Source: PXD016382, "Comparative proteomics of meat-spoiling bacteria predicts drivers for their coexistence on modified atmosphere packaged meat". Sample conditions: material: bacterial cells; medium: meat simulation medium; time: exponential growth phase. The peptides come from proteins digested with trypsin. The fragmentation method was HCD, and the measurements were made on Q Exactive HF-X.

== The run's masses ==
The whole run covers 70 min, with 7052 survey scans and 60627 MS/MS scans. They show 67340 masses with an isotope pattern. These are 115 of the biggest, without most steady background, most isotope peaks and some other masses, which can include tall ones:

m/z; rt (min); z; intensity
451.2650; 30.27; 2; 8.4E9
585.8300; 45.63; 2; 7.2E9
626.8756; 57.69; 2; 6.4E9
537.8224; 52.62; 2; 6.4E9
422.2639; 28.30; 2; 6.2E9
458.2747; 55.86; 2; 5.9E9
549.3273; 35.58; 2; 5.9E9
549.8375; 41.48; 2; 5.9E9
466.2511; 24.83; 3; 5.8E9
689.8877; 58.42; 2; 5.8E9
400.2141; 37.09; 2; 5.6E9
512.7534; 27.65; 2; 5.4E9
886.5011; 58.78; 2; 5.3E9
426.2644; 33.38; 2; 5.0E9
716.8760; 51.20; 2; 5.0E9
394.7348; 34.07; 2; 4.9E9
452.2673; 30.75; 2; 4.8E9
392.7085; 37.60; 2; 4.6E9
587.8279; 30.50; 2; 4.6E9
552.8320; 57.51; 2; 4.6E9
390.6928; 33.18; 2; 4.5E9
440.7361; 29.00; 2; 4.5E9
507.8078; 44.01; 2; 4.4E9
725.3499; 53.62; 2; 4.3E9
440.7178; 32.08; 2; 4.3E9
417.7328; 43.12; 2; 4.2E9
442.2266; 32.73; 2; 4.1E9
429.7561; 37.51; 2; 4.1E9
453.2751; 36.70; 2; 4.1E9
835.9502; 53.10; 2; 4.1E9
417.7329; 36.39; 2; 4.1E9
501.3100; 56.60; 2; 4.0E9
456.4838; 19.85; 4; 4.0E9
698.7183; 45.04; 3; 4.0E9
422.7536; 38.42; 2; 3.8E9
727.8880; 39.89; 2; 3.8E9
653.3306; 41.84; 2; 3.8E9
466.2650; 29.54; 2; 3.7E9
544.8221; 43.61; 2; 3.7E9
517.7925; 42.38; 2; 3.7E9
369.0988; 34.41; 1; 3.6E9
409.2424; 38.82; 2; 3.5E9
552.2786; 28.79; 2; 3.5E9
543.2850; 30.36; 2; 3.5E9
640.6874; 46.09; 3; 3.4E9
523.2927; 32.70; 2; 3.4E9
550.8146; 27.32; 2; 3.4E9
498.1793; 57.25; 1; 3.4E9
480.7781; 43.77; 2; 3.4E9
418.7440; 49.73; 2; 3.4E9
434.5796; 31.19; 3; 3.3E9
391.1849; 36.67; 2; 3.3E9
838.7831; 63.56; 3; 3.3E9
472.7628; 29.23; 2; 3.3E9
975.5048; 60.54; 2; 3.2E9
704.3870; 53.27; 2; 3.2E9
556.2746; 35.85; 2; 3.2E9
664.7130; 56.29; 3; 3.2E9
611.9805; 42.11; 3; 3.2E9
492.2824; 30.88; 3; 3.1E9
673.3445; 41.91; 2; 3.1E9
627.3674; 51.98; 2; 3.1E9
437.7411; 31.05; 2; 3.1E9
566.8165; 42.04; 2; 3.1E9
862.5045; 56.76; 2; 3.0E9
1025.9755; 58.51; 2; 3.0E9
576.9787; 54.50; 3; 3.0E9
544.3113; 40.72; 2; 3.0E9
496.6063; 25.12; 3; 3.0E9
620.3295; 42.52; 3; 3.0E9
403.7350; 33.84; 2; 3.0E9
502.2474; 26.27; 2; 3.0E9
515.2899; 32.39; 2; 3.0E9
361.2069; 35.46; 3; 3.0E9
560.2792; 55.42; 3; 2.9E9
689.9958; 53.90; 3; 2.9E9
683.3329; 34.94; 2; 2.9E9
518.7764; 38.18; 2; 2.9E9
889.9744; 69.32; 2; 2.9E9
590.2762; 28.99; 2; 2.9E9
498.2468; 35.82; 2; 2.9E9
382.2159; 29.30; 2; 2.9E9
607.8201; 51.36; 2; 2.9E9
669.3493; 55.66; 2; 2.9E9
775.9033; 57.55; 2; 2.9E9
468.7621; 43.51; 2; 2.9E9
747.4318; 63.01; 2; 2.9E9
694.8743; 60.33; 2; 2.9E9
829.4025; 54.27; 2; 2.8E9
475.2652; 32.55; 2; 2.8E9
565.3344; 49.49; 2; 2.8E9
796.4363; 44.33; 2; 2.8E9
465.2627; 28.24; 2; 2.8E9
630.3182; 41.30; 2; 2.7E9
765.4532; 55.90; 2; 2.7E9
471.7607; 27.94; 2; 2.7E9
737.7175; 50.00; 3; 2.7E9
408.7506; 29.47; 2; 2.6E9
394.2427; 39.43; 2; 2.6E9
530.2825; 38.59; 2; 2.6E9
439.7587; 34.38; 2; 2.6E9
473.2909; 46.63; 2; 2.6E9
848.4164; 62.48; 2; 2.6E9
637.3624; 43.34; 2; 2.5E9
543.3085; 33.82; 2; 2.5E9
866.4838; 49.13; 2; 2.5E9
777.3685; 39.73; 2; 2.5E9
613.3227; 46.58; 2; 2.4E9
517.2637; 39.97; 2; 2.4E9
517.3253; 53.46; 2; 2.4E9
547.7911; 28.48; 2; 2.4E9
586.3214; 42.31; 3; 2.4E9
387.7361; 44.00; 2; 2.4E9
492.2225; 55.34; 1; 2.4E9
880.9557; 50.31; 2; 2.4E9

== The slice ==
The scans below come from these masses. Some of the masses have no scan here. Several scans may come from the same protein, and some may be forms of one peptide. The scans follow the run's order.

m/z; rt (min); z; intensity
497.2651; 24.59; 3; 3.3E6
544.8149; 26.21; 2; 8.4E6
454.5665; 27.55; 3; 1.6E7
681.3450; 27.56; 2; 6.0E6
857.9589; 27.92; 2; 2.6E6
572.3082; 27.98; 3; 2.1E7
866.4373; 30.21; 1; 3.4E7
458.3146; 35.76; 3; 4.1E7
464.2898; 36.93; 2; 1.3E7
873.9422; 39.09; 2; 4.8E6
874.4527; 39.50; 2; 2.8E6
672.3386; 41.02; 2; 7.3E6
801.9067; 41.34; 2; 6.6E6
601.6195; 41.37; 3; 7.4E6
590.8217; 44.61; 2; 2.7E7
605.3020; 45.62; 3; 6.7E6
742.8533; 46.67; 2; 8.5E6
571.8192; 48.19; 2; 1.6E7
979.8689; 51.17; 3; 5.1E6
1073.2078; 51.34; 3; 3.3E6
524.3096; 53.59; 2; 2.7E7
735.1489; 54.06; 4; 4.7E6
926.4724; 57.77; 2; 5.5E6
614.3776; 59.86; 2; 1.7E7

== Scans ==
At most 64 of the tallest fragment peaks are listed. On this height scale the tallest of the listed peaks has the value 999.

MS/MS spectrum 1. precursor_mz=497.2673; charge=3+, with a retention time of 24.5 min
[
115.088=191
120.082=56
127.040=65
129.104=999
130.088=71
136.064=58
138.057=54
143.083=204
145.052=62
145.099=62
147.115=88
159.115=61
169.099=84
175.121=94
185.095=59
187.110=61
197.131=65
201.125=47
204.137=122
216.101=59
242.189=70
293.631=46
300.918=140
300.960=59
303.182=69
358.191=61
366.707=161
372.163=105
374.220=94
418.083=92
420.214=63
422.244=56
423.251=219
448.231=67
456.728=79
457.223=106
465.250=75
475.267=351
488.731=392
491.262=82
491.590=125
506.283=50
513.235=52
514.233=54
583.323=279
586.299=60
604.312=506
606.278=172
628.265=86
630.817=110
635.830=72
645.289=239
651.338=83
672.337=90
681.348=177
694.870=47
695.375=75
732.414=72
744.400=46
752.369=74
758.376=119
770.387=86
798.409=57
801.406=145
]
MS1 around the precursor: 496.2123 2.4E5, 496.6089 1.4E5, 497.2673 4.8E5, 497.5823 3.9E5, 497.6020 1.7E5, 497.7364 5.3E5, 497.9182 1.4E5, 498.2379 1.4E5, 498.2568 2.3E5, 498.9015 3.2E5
Peptide call: KTNADDIKETAAGR (confidence 99%)
Source protein: Peptide ABC transporter substrate-binding protein (KII88_08875, A0AB35G295)
Peak assignments:
  175.121 y1
  303.182 y3
  358.191 y7-NH3++
  366.707 y7++
  374.220 y4
  423.251 y8++
  475.267 y5
  491.262 precursor-H2O+++
  491.590 precursor-NH3+++
  513.235 b5-NH3
  586.299 y6-H2O
  604.312 y6
  628.265 b6-NH3
  630.817 y12++
  645.289 b6
  672.337 y13-H2O++
  681.348 y13++
  732.414 y7
  758.376 b7

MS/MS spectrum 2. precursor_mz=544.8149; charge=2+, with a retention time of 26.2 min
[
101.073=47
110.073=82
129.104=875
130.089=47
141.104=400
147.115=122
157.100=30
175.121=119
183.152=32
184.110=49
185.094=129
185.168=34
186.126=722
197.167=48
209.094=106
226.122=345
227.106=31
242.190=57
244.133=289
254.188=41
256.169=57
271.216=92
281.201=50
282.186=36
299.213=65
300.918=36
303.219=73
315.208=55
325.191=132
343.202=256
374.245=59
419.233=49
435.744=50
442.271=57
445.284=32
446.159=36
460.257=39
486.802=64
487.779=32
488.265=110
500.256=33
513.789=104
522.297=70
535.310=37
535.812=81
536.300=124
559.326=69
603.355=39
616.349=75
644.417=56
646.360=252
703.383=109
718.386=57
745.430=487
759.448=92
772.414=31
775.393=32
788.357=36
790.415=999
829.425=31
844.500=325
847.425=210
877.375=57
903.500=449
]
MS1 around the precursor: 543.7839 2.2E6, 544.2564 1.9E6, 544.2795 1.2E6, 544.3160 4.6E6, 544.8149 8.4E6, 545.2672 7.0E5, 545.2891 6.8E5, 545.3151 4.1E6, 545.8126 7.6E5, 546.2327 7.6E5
Peptide call: DKVVSNANLK via the M+1 peak (confidence 99%)
Source protein: Peptide ABC transporter substrate-binding protein (KII88_08875, A0AB35G295)
Peak assignments:
  129.104 y1-H2O
  130.089 y1-NH3
  147.115 y1
  226.122 b2-H2O
  227.106 b2-NH3
  242.190 y2-H2O
  244.133 b2
  315.208 a3
  325.191 b3-H2O
  343.202 b3
  374.245 y3
  442.271 b4
  445.284 y4
  486.802 y9++
  535.310 precursor-H2O++
  535.812 precursor-H2O++ 13C
  559.326 y5
  646.360 y6
  745.430 y7
  844.500 y8

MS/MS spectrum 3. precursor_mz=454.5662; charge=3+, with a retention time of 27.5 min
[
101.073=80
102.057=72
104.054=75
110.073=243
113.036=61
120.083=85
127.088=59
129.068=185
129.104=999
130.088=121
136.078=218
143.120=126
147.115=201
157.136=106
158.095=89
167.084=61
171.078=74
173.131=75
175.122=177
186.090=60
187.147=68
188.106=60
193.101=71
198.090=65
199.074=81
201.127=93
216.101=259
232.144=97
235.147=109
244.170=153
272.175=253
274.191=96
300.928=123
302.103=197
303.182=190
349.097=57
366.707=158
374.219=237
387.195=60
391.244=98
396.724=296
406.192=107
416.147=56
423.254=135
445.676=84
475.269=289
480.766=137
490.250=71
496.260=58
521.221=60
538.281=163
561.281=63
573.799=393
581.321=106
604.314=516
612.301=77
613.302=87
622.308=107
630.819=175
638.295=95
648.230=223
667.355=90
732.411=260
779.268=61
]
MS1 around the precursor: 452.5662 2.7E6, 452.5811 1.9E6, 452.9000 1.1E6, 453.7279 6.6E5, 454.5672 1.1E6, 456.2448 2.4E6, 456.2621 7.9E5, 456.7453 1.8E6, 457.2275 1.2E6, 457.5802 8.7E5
Compared with scan 1, the neutral mass is about 128.10 Da lighter. The peaks in common include that scan's y3, y4, y5, y6, y7, y7++, y8++ and y12++.
Peptide call: TNADDIKETAAGR (confidence 99%)
Source protein: Peptide ABC transporter substrate-binding protein (KII88_08875, A0AB35G295)
Peak assignments:
  102.057 imm(E)
  158.095 y1-NH3
  175.122 y1
  188.106 a2
  198.090 b2-H2O
  199.074 b2-NH3
  216.101 b2
  232.144 y2
  302.103 internal-ADD
  303.182 y3
  366.707 y7++
  374.219 y4
  416.147 internal-NADD
  423.254 y8++
  475.269 y5
  480.766 y9++
  538.281 y10++
  573.799 y11++
  604.314 y6
  622.308 y12-NH3++
  630.819 y12++
  732.411 y7

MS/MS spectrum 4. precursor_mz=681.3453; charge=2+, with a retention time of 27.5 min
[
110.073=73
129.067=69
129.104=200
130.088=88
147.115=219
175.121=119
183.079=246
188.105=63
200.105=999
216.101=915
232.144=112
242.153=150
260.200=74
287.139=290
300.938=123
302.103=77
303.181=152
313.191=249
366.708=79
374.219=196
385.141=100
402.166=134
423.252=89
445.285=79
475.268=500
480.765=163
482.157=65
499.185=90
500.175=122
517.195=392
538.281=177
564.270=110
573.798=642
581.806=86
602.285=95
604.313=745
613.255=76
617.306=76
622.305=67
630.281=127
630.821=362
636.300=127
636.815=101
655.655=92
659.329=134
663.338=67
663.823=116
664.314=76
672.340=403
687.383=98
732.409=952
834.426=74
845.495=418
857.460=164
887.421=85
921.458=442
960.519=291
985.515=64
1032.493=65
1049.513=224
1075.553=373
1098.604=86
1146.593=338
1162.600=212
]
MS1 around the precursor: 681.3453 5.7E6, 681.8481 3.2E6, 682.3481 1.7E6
The same neutral mass as scan 3, in a different charge state and at about the same time. The peaks in common include scan 3's y6, y7, y7++, y8++, y9++, y10++, y11++ and y12++.
Peptide call: TNADDIKETAAGR (confidence 99%)
Source protein: Peptide ABC transporter substrate-binding protein (KII88_08875, A0AB35G295)
Peak assignments:
  129.067 internal-AG
  175.121 y1
  188.105 a2
  216.101 b2
  232.144 y2
  287.139 b3
  302.103 internal-ADD
  303.181 y3
  366.708 y7++
  374.219 y4
  385.141 b4-NH3
  402.166 b4
  423.252 y8++
  475.268 y5
  480.765 y9++
  499.185 b5-H2O
  517.195 b5
  538.281 y10++
  573.798 y11++
  602.285 a6
  604.313 y6
  613.255 b6-NH3
  622.305 y12-NH3++
  630.281 b6
  630.821 y12++
  672.340 precursor-H2O++
  732.409 y7
  845.495 y8
  887.421 b8
  960.519 y9
  1075.553 y10
  1146.593 y11
Another precursor seems to contribute: AQLQSM[Oxidation]NQNAIK [z=2] - y1 147.115, b2 200.105, y2 260.200, b3 313.191, y4 445.285, y6 687.383, y7 834.426, y8 921.458, y9 1049.513, y10 1162.600

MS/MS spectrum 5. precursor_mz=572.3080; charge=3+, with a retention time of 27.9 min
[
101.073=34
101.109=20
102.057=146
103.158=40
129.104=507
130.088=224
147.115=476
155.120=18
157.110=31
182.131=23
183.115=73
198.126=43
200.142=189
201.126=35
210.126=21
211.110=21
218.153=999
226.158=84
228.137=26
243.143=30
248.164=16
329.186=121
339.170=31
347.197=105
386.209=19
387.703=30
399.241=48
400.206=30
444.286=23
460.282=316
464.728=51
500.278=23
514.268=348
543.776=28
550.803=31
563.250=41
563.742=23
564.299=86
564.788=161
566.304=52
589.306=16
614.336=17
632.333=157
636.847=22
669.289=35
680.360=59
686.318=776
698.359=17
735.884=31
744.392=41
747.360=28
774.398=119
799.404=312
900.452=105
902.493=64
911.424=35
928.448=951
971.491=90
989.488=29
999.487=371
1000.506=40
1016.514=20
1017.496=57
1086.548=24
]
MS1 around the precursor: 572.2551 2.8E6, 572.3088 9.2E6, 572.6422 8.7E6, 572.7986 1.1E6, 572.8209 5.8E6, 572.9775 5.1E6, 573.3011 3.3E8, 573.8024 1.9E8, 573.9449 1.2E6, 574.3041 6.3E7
Peptide call: QVQSTATPKPYANPGR (confidence 90%)
Source protein: Carbamoyl phosphate synthase small chain (carA, A0AB35FX34)
Peak assignments:
  101.073 a1
  101.109 imm(K)
  157.110 y1-H2O
  200.142 a2
  210.126 b2-H2O
  211.110 b2-NH3
  228.137 b2
  387.703 y7++
  500.278 y9++
  550.803 y10++
  566.304 precursor-H2O+++
  636.847 y12++
  680.360 y13++
  698.359 b7-H2O
  735.884 y14-NH3++
  744.392 y14++
  774.398 y7
  902.493 y8
Another precursor seems to contribute: RIEDGDIEAK [z=2] - y1 147.115, y2 218.153, y3 347.197, b3 399.241, y4 460.282, b4 514.268, y6 632.333, b6 686.318, y7 747.360, b7 799.404, b8 928.448, y9 989.488, b9 999.487

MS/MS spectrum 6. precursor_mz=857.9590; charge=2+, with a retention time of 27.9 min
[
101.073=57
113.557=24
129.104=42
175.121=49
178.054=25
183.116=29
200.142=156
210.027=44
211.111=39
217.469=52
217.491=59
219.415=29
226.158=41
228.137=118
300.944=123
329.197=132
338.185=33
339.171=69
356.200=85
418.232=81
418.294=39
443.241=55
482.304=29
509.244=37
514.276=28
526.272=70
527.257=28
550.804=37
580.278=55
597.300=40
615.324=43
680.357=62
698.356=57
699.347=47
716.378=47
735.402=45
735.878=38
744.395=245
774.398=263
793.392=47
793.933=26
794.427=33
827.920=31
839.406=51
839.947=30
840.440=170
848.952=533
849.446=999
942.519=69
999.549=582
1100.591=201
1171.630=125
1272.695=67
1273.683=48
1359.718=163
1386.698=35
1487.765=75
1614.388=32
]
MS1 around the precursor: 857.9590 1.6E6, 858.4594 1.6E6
The same neutral mass as scan 5, at another charge and at about the same time. Recurring here: scan 5's b2, y7, y10++, y13++ and y14++.
Peptide call: QVQSTATPKPYANPGR (confidence 99%)
Source protein: Carbamoyl phosphate synthase small chain (carA, A0AB35FX34)
Peak assignments:
  101.073 a1
  175.121 y1
  200.142 a2
  211.111 b2-NH3
  226.158 internal-PK
  228.137 b2
  329.197 y3
  338.185 b3-H2O
  339.171 b3-NH3
  356.200 b3
  443.241 y4
  514.276 y5
  526.272 b5-H2O
  527.257 b5-NH3
  550.804 y10++
  597.300 b6-H2O
  615.324 b6
  680.357 y13++
  698.356 b7-H2O
  699.347 b7-NH3
  716.378 b7
  735.402 y14-H2O++
  735.878 y14-NH3++
  744.395 y14++
  774.398 y7
  793.933 y15++
  848.952 precursor-H2O++
  849.446 precursor-NH3++
  999.549 y9
  1100.591 y10
  1171.630 y11
  1272.695 b12
  1359.718 y13
  1386.698 b13
  1487.765 y14

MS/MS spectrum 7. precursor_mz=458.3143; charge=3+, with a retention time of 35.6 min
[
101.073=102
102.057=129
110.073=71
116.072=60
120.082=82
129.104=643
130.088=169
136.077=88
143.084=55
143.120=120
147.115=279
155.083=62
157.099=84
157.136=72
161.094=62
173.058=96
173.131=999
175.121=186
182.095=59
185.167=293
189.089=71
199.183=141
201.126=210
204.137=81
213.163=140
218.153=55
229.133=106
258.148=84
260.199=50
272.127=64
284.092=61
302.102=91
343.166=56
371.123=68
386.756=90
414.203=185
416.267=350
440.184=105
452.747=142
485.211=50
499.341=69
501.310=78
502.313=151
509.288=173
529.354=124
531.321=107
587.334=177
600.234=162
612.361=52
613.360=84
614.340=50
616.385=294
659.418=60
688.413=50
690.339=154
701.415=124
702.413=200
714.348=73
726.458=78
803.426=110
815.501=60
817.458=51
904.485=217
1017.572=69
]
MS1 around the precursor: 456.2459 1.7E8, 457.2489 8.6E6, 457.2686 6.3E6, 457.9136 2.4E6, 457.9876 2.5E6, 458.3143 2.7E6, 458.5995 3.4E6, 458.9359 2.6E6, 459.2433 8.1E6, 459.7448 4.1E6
Peptide call: unknown

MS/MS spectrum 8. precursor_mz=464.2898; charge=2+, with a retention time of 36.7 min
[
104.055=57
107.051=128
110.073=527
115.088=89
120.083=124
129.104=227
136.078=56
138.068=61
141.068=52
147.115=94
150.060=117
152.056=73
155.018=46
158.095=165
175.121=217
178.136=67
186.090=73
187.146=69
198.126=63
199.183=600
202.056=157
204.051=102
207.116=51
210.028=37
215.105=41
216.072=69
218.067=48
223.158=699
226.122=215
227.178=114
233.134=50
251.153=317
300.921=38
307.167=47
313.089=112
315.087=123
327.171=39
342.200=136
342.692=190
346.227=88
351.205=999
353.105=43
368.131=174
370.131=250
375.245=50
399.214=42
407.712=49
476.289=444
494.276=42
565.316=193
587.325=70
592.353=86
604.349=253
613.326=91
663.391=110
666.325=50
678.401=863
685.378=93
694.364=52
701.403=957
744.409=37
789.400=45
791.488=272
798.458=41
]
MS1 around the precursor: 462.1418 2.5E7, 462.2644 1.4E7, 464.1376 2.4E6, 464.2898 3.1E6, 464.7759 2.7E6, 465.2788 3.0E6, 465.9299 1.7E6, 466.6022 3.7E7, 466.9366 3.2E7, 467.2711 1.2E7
Peptide call: LIPQTISR (confidence 35%); else KLFVTYR via the M+1 peak (confidence 25%)
Source protein: Ribosomal protein L11 methyltransferase (prmA, A0AB35G0N4), if the peptide is right
Peak assignments (first sequence):
  158.095 y1-NH3
  175.121 y1
  199.183 a2
  227.178 b2
  327.171 internal-PQT
  342.200 y6-H2O++
  342.692 y6-NH3++
  351.205 y6++
  476.289 y4
  587.325 y5-NH3
  604.349 y5
  701.403 y6

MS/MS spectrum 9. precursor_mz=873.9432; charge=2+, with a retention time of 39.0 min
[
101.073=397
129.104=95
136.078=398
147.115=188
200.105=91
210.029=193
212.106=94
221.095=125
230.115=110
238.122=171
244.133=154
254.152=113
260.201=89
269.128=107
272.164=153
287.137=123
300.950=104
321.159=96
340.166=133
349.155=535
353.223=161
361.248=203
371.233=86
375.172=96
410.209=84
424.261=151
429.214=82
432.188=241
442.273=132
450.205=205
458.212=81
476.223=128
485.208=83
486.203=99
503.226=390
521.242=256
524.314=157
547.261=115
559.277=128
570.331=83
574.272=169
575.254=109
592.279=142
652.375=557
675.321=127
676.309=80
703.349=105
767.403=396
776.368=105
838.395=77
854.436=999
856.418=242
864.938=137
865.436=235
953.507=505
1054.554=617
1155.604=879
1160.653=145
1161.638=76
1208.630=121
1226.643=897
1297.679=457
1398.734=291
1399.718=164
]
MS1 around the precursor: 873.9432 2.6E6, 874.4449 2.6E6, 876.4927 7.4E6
Peptide call: YGQTAATTVSN[Deamidated]GAYTIK (confidence 99%)
Source protein: Peptide ABC transporter substrate-binding protein (KII88_08875, A0AB35G295)
Peak assignments:
  101.073 imm(Q)
  129.104 y1-H2O
  136.078 imm(Y)
  147.115 y1
  212.106 internal-QT-H2O
  221.095 b2
  230.115 internal-QT
  244.133 internal-TAA
  260.201 y2
  269.128 internal-GQT-H2O
  287.137 internal-GQT
  321.159 a3
  349.155 b3
  361.248 y3
  450.205 b4
  521.242 b5
  524.314 y4
  574.272 b6-H2O
  575.254 b6-NH3
  592.279 b6
  652.375 y6
  675.321 b7-H2O
  767.403 y7
  776.368 b8-H2O
  854.436 y8
  864.938 precursor-H2O++
  865.436 precursor-NH3++
  953.507 y9
  1054.554 y10
  1155.604 y11
  1208.630 y12-H2O
  1226.643 y12
  1297.679 y13
  1398.734 y14

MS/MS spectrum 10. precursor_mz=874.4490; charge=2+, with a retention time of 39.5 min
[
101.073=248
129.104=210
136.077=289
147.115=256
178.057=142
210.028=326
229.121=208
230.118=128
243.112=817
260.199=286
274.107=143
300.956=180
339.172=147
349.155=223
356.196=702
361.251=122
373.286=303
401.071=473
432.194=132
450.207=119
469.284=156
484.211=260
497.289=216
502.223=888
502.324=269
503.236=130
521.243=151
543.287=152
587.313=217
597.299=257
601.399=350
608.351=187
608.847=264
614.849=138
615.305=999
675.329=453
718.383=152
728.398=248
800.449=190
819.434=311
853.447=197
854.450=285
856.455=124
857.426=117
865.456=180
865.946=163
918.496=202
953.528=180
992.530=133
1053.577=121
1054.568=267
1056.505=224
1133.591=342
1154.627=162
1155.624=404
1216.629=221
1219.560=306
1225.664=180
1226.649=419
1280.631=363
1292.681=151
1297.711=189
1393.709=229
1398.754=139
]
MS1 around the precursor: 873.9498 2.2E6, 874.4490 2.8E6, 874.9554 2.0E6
Peptide call: YGQTAATTVSN[Deamidated]GAYTIK via the M+1 peak (confidence 65%); else YGQTAATTVSNGAYTIK via the M+2 peak (confidence 25%)
Source protein: Peptide ABC transporter substrate-binding protein (KII88_08875, A0AB35G295)
Peak assignments (first sequence):
  101.073 imm(Q)
  129.104 y1-H2O
  136.077 imm(Y)
  147.115 y1
  260.199 y2
  349.155 b3
  361.251 y3
  432.194 b4-H2O
  450.207 b4
  503.236 b5-H2O
  521.243 b5
  675.329 b7-H2O
  1054.568 y10
  1226.649 y12

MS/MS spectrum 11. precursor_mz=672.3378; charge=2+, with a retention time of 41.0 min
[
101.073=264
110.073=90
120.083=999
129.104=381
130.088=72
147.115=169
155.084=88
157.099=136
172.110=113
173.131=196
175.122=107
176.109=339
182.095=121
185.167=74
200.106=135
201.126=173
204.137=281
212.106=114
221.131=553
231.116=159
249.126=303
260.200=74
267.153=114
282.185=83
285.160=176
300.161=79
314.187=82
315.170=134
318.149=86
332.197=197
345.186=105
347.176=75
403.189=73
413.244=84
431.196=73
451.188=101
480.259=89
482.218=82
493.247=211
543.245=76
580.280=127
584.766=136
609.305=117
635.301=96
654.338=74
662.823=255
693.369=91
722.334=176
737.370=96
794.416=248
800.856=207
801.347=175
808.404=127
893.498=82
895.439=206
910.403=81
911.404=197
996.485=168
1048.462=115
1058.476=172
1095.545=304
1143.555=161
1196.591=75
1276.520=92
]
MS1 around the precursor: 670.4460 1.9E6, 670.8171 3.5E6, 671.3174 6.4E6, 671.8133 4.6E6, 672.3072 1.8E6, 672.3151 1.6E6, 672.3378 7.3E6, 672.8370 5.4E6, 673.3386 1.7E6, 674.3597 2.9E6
Peptide call: QAFTSAQEAFSR via the M+1 peak (confidence 99%)
Source protein: ATP-binding cassette domain-containing protein (KIJ07_01250, A0ABS7V113)
Peak assignments:
  101.073 a1
  120.083 imm(F)
  172.110 a2
  175.122 y1
  182.095 b2-H2O
  200.106 b2
  347.176 b3
  431.196 b4-NH3
  480.259 y4
  609.305 y5
  662.823 precursor-H2O++
  737.370 y6
  808.404 y7
  895.439 y8
  996.485 y9
  1143.555 y10
  1196.591 y11-H2O

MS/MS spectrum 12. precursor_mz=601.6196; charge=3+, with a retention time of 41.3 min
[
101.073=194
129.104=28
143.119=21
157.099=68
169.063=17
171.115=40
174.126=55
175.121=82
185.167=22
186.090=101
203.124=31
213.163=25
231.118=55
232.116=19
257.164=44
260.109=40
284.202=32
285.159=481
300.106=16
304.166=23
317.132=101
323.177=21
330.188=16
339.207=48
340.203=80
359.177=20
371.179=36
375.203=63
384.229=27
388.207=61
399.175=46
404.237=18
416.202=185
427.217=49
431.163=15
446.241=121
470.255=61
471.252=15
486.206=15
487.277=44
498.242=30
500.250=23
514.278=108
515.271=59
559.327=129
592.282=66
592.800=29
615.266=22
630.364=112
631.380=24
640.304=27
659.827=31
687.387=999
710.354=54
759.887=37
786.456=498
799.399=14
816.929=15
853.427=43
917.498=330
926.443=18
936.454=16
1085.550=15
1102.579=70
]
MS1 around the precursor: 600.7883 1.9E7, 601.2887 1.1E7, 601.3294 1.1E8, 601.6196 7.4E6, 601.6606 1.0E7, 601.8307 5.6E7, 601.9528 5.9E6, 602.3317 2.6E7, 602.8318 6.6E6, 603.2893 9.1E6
Peptide call: no peptide assigned

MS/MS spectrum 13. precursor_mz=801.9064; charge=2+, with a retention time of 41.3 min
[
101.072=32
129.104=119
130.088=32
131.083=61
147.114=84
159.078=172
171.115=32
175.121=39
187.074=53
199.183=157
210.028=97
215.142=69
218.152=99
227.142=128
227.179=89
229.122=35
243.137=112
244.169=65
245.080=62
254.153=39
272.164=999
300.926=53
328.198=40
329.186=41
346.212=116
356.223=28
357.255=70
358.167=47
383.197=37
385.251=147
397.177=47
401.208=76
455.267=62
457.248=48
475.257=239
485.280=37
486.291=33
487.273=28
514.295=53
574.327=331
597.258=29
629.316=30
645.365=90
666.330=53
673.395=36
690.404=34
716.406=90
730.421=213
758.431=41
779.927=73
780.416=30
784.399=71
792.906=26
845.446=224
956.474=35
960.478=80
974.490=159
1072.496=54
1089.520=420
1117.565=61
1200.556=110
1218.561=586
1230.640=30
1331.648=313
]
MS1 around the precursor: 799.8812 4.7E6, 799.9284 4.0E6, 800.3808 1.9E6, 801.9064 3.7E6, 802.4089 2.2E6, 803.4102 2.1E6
Peptide call: SAIIEDEDGVVEQAK (confidence 99%)
Source protein: ATP-binding cassette domain-containing protein (KIJ07_01250, A0ABS7V113)
Peak assignments:
  101.072 imm(Q)
  129.104 y1-H2O
  130.088 y1-NH3
  131.083 a2
  147.114 y1
  159.078 b2
  199.183 internal-II-CO
  215.142 internal-IE-CO
  218.152 y2
  227.179 internal-II
  229.122 internal-VE
  243.137 internal-IE
  244.169 a3
  245.080 internal-ED
  254.153 b3-H2O
  272.164 b3
  329.186 y3-NH3
  346.212 y3
  356.223 internal-IIE
  357.255 a4
  358.167 internal-IED
  385.251 b4
  457.248 y4-H2O
  475.257 y4
  514.295 b5
  574.327 y5
  629.316 b6
  666.330 y12++
  673.395 y6
  730.421 y7
  792.906 precursor-H2O++
  845.446 y8
  956.474 y9-H2O
  974.490 y9
  1072.496 y10-NH3
  1089.520 y10
  1200.556 y11-H2O
  1218.561 y11
  1331.648 y12

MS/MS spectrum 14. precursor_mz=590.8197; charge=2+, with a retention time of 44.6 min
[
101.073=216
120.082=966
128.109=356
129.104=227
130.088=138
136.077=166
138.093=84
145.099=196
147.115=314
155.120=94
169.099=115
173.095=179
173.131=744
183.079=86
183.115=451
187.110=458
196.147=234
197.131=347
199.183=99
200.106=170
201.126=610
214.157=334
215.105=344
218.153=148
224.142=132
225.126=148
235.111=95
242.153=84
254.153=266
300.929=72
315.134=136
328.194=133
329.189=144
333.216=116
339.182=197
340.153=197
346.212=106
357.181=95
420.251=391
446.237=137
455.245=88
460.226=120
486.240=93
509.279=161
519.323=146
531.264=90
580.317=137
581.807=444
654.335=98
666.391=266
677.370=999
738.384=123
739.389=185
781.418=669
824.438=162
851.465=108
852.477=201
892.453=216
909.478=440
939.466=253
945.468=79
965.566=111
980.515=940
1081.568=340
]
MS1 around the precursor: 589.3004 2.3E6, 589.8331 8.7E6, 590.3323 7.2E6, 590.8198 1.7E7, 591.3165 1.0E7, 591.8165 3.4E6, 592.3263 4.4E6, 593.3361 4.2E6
Peptide call: VTAQDFVSSVK (confidence 99%)
Source protein: Peptide ABC transporter substrate-binding protein (KII88_08875, A0AB35G295)
Peak assignments:
  101.073 imm(Q)
  120.082 imm(F)
  129.104 y1-H2O
  130.088 y1-NH3
  145.099 internal-TA-CO
  147.115 y1
  169.099 internal-VS-H2O
  173.095 internal-TA
  173.131 a2
  183.115 b2-H2O
  187.110 internal-VS
  200.106 internal-AQ
  201.126 b2
  254.153 b3-H2O
  315.134 internal-AQD
  333.216 y3
  420.251 y4
  446.237 y8-H2O++
  455.245 y8++
  519.323 y5
  666.391 y6
  781.418 y7
  892.453 y8-NH3
  909.478 y8
  980.515 y9
  1081.568 y10
Another precursor seems to contribute: QLDFPAYQAK [z=2] - y2 218.153, b2 242.153, y3 346.212, b3 357.181, y4 509.279, y5 580.317, y6 677.370, y7 824.438, y8 939.466

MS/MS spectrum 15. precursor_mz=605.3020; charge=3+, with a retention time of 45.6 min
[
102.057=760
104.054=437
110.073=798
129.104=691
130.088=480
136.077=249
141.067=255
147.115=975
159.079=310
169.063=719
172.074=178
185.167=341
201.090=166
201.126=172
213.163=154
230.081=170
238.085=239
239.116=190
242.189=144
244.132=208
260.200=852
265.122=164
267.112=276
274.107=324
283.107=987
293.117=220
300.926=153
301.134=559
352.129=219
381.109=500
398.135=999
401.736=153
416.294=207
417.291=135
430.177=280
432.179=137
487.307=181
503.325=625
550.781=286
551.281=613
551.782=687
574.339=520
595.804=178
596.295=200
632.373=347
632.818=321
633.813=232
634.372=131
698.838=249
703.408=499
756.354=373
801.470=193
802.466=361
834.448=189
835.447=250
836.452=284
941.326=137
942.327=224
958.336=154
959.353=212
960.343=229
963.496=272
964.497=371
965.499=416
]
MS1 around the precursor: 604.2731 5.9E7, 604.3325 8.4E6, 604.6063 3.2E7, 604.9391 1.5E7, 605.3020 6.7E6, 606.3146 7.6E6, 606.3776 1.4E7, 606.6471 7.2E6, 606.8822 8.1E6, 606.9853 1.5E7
Peptide call: TGDLMAHATNDLSAIQR (confidence 70%)
Source protein: ATP-binding cassette domain-containing protein (KIJ07_01250, A0ABS7V113), if the peptide is right
Peak assignments:
  104.054 imm(M)
  110.073 imm(H)
  141.067 b2-H2O
  159.079 b2
  274.107 b3
  487.307 y4
  574.339 y5

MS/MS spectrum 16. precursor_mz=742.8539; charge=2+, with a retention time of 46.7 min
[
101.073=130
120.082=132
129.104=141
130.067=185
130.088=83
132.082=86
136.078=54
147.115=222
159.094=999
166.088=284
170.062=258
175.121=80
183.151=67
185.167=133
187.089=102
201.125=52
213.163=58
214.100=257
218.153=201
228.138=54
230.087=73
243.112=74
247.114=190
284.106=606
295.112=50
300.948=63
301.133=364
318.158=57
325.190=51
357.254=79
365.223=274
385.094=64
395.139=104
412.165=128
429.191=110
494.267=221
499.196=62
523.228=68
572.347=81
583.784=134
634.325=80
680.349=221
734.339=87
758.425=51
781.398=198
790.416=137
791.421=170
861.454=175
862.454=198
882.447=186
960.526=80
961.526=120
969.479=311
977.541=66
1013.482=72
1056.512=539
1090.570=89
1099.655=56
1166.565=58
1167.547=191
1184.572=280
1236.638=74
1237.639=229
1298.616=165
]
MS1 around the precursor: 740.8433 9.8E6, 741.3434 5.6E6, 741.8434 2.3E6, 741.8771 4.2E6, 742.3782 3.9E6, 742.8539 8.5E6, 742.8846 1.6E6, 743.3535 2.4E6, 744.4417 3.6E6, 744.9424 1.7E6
Peptide call: WNQSSTTWEFAK (confidence 99%)
Source protein: Peptide ABC transporter substrate-binding protein (KII88_08875, A0AB35G295)
Peak assignments:
  101.073 imm(Q)
  120.082 imm(F)
  129.104 y1-H2O
  130.088 y1-NH3
  147.115 y1
  159.094 imm(W)
  201.125 y2-NH3
  218.153 y2
  243.112 internal-NQ
  284.106 b2-NH3
  301.133 b2
  365.223 y3
  412.165 b3-NH3
  429.191 b3
  494.267 y4
  499.196 b4-NH3
  583.784 y10-H2O++
  680.349 y5
  734.339 precursor-NH3++
  781.398 y6
  882.447 y7
  969.479 y8
  1056.512 y9
  1166.565 y10-H2O
  1167.547 y10-NH3
  1184.572 y10
  1298.616 y11
Another precursor seems to contribute: VM[Oxidation]FEVAGVSEATAR [z=2] - y1 175.121, b2 247.114, b4 523.228, y6 634.325, y8 790.416, y9 861.454, y10 960.526, y12 1236.638

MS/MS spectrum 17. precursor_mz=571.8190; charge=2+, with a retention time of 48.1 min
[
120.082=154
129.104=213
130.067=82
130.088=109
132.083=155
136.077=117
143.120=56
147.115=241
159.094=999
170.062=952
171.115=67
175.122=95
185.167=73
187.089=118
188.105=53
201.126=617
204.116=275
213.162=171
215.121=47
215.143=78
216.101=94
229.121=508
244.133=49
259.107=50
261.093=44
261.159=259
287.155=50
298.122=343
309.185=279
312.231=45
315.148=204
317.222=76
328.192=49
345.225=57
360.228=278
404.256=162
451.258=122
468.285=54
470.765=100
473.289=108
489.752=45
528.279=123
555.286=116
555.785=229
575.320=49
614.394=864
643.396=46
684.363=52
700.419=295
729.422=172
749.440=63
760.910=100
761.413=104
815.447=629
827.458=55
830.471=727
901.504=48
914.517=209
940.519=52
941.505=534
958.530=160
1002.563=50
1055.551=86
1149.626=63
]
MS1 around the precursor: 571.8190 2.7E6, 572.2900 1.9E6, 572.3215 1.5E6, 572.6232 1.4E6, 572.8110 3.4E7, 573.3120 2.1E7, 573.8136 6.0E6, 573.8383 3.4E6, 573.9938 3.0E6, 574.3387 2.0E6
Peptide call: DLVDGAVQGLR (confidence 99%)
Source protein: Carbamoyl phosphate synthase small chain (carA, A0AB35FX34)
Peak assignments:
  175.122 y1
  201.126 a2
  229.121 b2
  328.192 b3
  345.225 y3
  473.289 y4
  643.396 y6
  700.419 y7
  815.447 y8
  914.517 y9
Another precursor seems to contribute: WQTDPLSGIK [z=2] - y1 147.115, b2 315.148, y3 317.222, y4 404.256, y6 614.394, y7 729.422, y8 830.471, y9 958.530

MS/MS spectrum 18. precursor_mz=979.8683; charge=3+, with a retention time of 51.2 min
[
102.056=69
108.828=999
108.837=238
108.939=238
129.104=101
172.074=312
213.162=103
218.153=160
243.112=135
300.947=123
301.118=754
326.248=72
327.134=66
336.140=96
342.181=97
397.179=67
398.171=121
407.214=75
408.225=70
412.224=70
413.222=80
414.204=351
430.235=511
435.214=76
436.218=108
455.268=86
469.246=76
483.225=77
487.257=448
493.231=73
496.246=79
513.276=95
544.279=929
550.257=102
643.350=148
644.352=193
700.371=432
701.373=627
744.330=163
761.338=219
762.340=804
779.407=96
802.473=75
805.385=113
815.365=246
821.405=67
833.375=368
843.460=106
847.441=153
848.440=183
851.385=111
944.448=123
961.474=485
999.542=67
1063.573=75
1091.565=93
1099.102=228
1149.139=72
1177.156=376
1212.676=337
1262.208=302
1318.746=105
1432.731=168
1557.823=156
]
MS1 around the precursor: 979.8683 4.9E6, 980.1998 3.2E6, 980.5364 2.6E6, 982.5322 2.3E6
Peptide call: NGEIVAGVAQNVVKPTENNTVYTLHLR via the M+1 peak (confidence 90%)
Source protein: Peptide ABC transporter substrate-binding protein (KII88_08875, A0AB35G295)
Peak assignments:
  102.056 imm(E)
  172.074 b2
  301.118 b3
  342.181 internal-QNV
  397.179 b4-NH3
  413.222 internal-VAQN
  414.204 b4
  496.246 b5-NH3
  513.276 b5
  779.407 y13++
  802.473 y6
  843.460 y14++
  999.542 y17++
  1063.573 y18++
  1099.102 y19++
  1177.156 y21++
  1212.676 y22++
  1262.208 y23++
  1318.746 y24++
  1557.823 y13

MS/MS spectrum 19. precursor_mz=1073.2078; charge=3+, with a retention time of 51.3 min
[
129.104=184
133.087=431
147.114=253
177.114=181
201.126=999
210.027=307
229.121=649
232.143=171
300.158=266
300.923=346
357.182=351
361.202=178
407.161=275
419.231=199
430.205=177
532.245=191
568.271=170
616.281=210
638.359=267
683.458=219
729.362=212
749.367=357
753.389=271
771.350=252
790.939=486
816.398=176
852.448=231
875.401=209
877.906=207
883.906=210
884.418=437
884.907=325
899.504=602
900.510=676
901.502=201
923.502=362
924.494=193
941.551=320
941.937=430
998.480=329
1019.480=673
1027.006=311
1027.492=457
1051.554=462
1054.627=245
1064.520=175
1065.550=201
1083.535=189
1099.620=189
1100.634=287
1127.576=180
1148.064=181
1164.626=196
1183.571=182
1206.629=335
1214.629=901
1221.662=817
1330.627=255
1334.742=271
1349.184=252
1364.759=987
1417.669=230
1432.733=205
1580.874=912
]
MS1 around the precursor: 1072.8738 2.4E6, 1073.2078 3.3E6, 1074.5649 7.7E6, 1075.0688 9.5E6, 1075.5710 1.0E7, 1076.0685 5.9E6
Peptide call: DIAGYDAVYNHHANVNQLGIQAVDQYTVK via the M+1 peak (confidence 99%)
Source protein: Peptide ABC transporter substrate-binding protein (KII88_08875, A0AB35G295)
Peak assignments:
  129.104 y1-H2O
  147.114 y1
  201.126 a2
  229.121 b2
  300.158 b3
  357.182 b4
  407.161 internal-DQY
  638.359 y5
  753.389 y6
  771.350 b14++
  852.448 y7
  877.906 b16++
  923.502 y8
  941.937 b17++
  998.480 b18++
  1051.554 y9
  1083.535 b20++
  1206.629 y21++
  1221.662 y11
  1334.742 y12
  1349.184 y24++

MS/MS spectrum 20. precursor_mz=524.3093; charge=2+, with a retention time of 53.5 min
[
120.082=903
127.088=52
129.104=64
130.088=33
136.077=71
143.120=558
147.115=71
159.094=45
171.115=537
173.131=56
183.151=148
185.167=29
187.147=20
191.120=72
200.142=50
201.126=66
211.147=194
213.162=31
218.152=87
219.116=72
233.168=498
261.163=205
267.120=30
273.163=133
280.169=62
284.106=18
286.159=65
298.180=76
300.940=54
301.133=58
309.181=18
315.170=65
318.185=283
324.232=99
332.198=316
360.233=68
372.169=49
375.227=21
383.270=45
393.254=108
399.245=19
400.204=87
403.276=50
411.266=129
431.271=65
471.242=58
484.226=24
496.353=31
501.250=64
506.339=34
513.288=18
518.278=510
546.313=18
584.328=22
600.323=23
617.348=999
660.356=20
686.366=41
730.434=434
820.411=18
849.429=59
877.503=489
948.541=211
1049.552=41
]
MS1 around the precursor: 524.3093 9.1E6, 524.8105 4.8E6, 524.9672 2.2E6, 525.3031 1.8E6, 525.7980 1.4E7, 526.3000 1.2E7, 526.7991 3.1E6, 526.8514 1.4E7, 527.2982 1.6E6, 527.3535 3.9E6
Peptide call: VAFIVWNAK (confidence 99%)
Source protein: Peptide ABC transporter substrate-binding protein (KII88_08875, A0AB35G295)
Peak assignments:
  120.082 imm(F)
  129.104 y1-H2O
  130.088 y1-NH3
  143.120 a2
  147.115 y1
  159.094 imm(W)
  171.115 b2
  185.167 internal-IV-CO
  191.120 internal-AF-CO
  200.142 y2-H2O
  201.126 y2-NH3
  213.162 internal-IV
  218.152 y2
  219.116 internal-AF
  233.168 internal-FI-CO
  261.163 internal-FI
  286.159 internal-VW
  301.133 internal-WN
  309.181 y5++
  315.170 y3-NH3
  318.185 b3
  332.198 y3
  360.233 internal-FIV
  372.169 internal-WNA
  399.245 internal-IVW
  400.204 internal-VWN
  403.276 a4
  431.271 b4
  471.242 internal-VWNA
  501.250 y4-NH3
  513.288 internal-IVWN
  518.278 y4
  546.313 internal-FIVW
  600.323 y5-NH3
  617.348 y5
  730.434 y6
  877.503 y7
  948.541 y8

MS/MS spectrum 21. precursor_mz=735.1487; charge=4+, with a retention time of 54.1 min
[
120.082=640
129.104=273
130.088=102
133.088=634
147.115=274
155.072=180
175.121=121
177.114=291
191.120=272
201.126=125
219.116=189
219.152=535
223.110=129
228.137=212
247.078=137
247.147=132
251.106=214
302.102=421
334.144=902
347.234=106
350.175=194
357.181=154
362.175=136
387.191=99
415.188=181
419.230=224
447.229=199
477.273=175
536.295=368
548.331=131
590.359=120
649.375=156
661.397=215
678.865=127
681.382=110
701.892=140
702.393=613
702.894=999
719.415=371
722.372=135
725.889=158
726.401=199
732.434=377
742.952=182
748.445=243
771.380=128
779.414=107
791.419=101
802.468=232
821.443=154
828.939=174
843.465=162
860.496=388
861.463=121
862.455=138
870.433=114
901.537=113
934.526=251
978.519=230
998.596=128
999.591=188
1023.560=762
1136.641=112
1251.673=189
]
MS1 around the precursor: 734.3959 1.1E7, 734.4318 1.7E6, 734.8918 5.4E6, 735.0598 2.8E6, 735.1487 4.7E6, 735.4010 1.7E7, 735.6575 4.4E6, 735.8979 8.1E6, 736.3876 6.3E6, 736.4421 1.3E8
Peptide call: N[Deamidated]GEIVAGVAQNVVKPTENNTVYTLHLR (confidence 85%)
Source protein: Peptide ABC transporter substrate-binding protein (KII88_08875, A0AB35G295)
Peak assignments:
  175.121 y1
  302.102 b3
  387.191 a4
  415.188 b4
  722.372 y12-NH3++
  779.414 y13++
  802.468 y6
  843.465 y14++
  901.537 y7

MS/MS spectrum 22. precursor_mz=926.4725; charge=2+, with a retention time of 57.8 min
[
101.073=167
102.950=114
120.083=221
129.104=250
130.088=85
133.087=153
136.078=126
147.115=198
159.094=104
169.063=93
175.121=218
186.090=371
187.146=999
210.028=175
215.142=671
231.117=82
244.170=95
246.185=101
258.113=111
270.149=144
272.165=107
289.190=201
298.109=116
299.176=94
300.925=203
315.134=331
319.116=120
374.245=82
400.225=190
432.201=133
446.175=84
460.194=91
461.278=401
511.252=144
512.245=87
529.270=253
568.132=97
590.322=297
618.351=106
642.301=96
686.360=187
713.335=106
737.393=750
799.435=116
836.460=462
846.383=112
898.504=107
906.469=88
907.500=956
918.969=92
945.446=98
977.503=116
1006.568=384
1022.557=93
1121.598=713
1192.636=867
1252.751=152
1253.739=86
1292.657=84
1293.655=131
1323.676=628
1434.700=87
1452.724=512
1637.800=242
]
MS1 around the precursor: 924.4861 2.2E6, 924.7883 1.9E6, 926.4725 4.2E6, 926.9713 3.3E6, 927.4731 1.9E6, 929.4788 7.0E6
Peptide call: TLGQEMADVAVFESQVK (confidence 99%)
Source protein: ATP-binding cassette domain-containing protein (KIJ07_01250, A0ABS7V113)
Peak assignments:
  101.073 imm(Q)
  120.083 imm(F)
  129.104 y1-H2O
  130.088 y1-NH3
  147.115 y1
  186.090 internal-GQ
  187.146 a2
  215.142 b2
  244.170 a3
  246.185 y2
  258.113 internal-QE
  272.165 b3
  299.176 internal-LGQ
  315.134 internal-GQE
  374.245 y3
  400.225 b4
  446.175 internal-GQEM
  460.194 internal-QEMA
  461.278 y4
  511.252 b5-H2O
  512.245 b5-NH3
  529.270 b5
  590.322 y5
  642.301 b6-H2O
  713.335 b7-H2O
  737.393 y6
  836.460 y7
  846.383 b8
  907.500 y8
  945.446 b9
  1006.568 y9
  1121.598 y10
  1192.636 y11
  1323.676 y12
  1434.700 y13-H2O
  1452.724 y13
  1637.800 y15

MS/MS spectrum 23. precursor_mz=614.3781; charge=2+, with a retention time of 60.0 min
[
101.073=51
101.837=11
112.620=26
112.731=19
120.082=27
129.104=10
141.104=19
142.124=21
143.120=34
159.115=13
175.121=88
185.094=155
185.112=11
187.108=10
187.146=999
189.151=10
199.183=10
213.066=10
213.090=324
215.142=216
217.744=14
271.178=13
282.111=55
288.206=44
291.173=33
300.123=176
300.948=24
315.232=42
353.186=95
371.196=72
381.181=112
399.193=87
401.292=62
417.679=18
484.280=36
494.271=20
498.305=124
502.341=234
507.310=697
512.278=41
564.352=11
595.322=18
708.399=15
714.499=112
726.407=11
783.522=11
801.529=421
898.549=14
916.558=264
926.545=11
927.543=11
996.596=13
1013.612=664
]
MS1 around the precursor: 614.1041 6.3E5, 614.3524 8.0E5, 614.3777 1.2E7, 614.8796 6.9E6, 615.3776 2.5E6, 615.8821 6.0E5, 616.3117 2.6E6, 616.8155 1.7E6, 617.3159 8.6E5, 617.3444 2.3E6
Peptide call: TLPDSVLTLIR (confidence 99%)
Source protein: Carbamoyl phosphate synthase small chain (carA, A0AB35FX34)
Peak assignments:
  159.115 internal-SV-CO
  175.121 y1
  185.094 internal-PD-CO
  187.108 internal-SV
  187.146 a2
  213.090 internal-PD
  215.142 b2
  271.178 y2-NH3
  282.111 internal-PDS-H2O
  288.206 y2
  300.123 internal-PDS
  399.193 internal-PDSV
  401.292 y3
  498.305 y9-H2O++
  502.341 y4
  507.310 y9++
  512.278 internal-PDSVL
  595.322 b6-H2O
  708.399 b7-H2O
  714.499 y6
  726.407 b7
  783.522 y7-H2O
  801.529 y7
  898.549 y8-H2O
  916.558 y8
  1013.612 y9

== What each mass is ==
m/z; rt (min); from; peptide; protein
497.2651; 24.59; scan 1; KTNADDIKETAAGR; Peptide ABC transporter substrate-binding protein (A0AB35G295)
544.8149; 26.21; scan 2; DKVVSNANLK via the M+1 peak; Peptide ABC transporter substrate-binding protein (A0AB35G295)
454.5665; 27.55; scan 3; TNADDIKETAAGR; Peptide ABC transporter substrate-binding protein (A0AB35G295)
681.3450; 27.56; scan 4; TNADDIKETAAGR; Peptide ABC transporter substrate-binding protein (A0AB35G295)
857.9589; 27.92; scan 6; QVQSTATPKPYANPGR; carA
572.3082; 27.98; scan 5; QVQSTATPKPYANPGR; carA
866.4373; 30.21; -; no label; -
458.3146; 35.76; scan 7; no label; -
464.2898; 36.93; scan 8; LIPQTISR (only a guess); prmA, if the peptide is right
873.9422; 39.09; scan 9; YGQTAATTVSN[Deamidated]GAYTIK; Peptide ABC transporter substrate-binding protein (A0AB35G295)
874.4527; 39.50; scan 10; YGQTAATTVSN[Deamidated]GAYTIK via the M+1 peak (uncertain); Peptide ABC transporter substrate-binding protein (A0AB35G295)
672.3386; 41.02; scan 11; QAFTSAQEAFSR via the M+1 peak; ATP-binding cassette domain-containing protein (A0ABS7V113)
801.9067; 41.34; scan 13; SAIIEDEDGVVEQAK; ATP-binding cassette domain-containing protein (A0ABS7V113)
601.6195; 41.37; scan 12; no label; -
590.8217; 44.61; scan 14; VTAQDFVSSVK; Peptide ABC transporter substrate-binding protein (A0AB35G295)
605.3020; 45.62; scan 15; TGDLMAHATNDLSAIQR (uncertain); ATP-binding cassette domain-containing protein (A0ABS7V113), if the peptide is right
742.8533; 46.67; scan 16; WNQSSTTWEFAK; Peptide ABC transporter substrate-binding protein (A0AB35G295)
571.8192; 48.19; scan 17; DLVDGAVQGLR; carA
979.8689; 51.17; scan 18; NGEIVAGVAQNVVKPTENNTVYTLHLR via the M+1 peak; Peptide ABC transporter substrate-binding protein (A0AB35G295)
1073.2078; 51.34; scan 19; DIAGYDAVYNHHANVNQLGIQAVDQYTVK via the M+1 peak; Peptide ABC transporter substrate-binding protein (A0AB35G295)
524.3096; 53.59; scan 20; VAFIVWNAK; Peptide ABC transporter substrate-binding protein (A0AB35G295)
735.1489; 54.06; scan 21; N[Deamidated]GEIVAGVAQNVVKPTENNTVYTLHLR; Peptide ABC transporter substrate-binding protein (A0AB35G295)
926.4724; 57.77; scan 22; TLGQEMADVAVFESQVK; ATP-binding cassette domain-containing protein (A0ABS7V113)
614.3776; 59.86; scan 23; TLPDSVLTLIR; carA

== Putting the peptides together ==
- Scans 1, 2, 3, 4, 9, 10, 14, 16, 18, 19, 20 and 21: 9 peptides of Peptide ABC transporter substrate-binding protein (KII88_08875, A0AB35G295). These scans cover residues 72-98, 109-119, 136-164, 197-213, 215-226 and 276-308 of its 532 residues.
- Scans 5, 6, 17 and 23: 3 peptides of Carbamoyl phosphate synthase small chain (carA, A0AB35FX34). These scans cover residues 151-166, 223-233 and 308-318 of its 360 residues.
- Scans 11, 13 and 22: 3 peptides of ATP-binding cassette domain-containing protein (KIJ07_01250, A0ABS7V113). These scans cover residues 184-195, 212-228 and 319-333 of its 592 residues. Scan 15 may belong here too.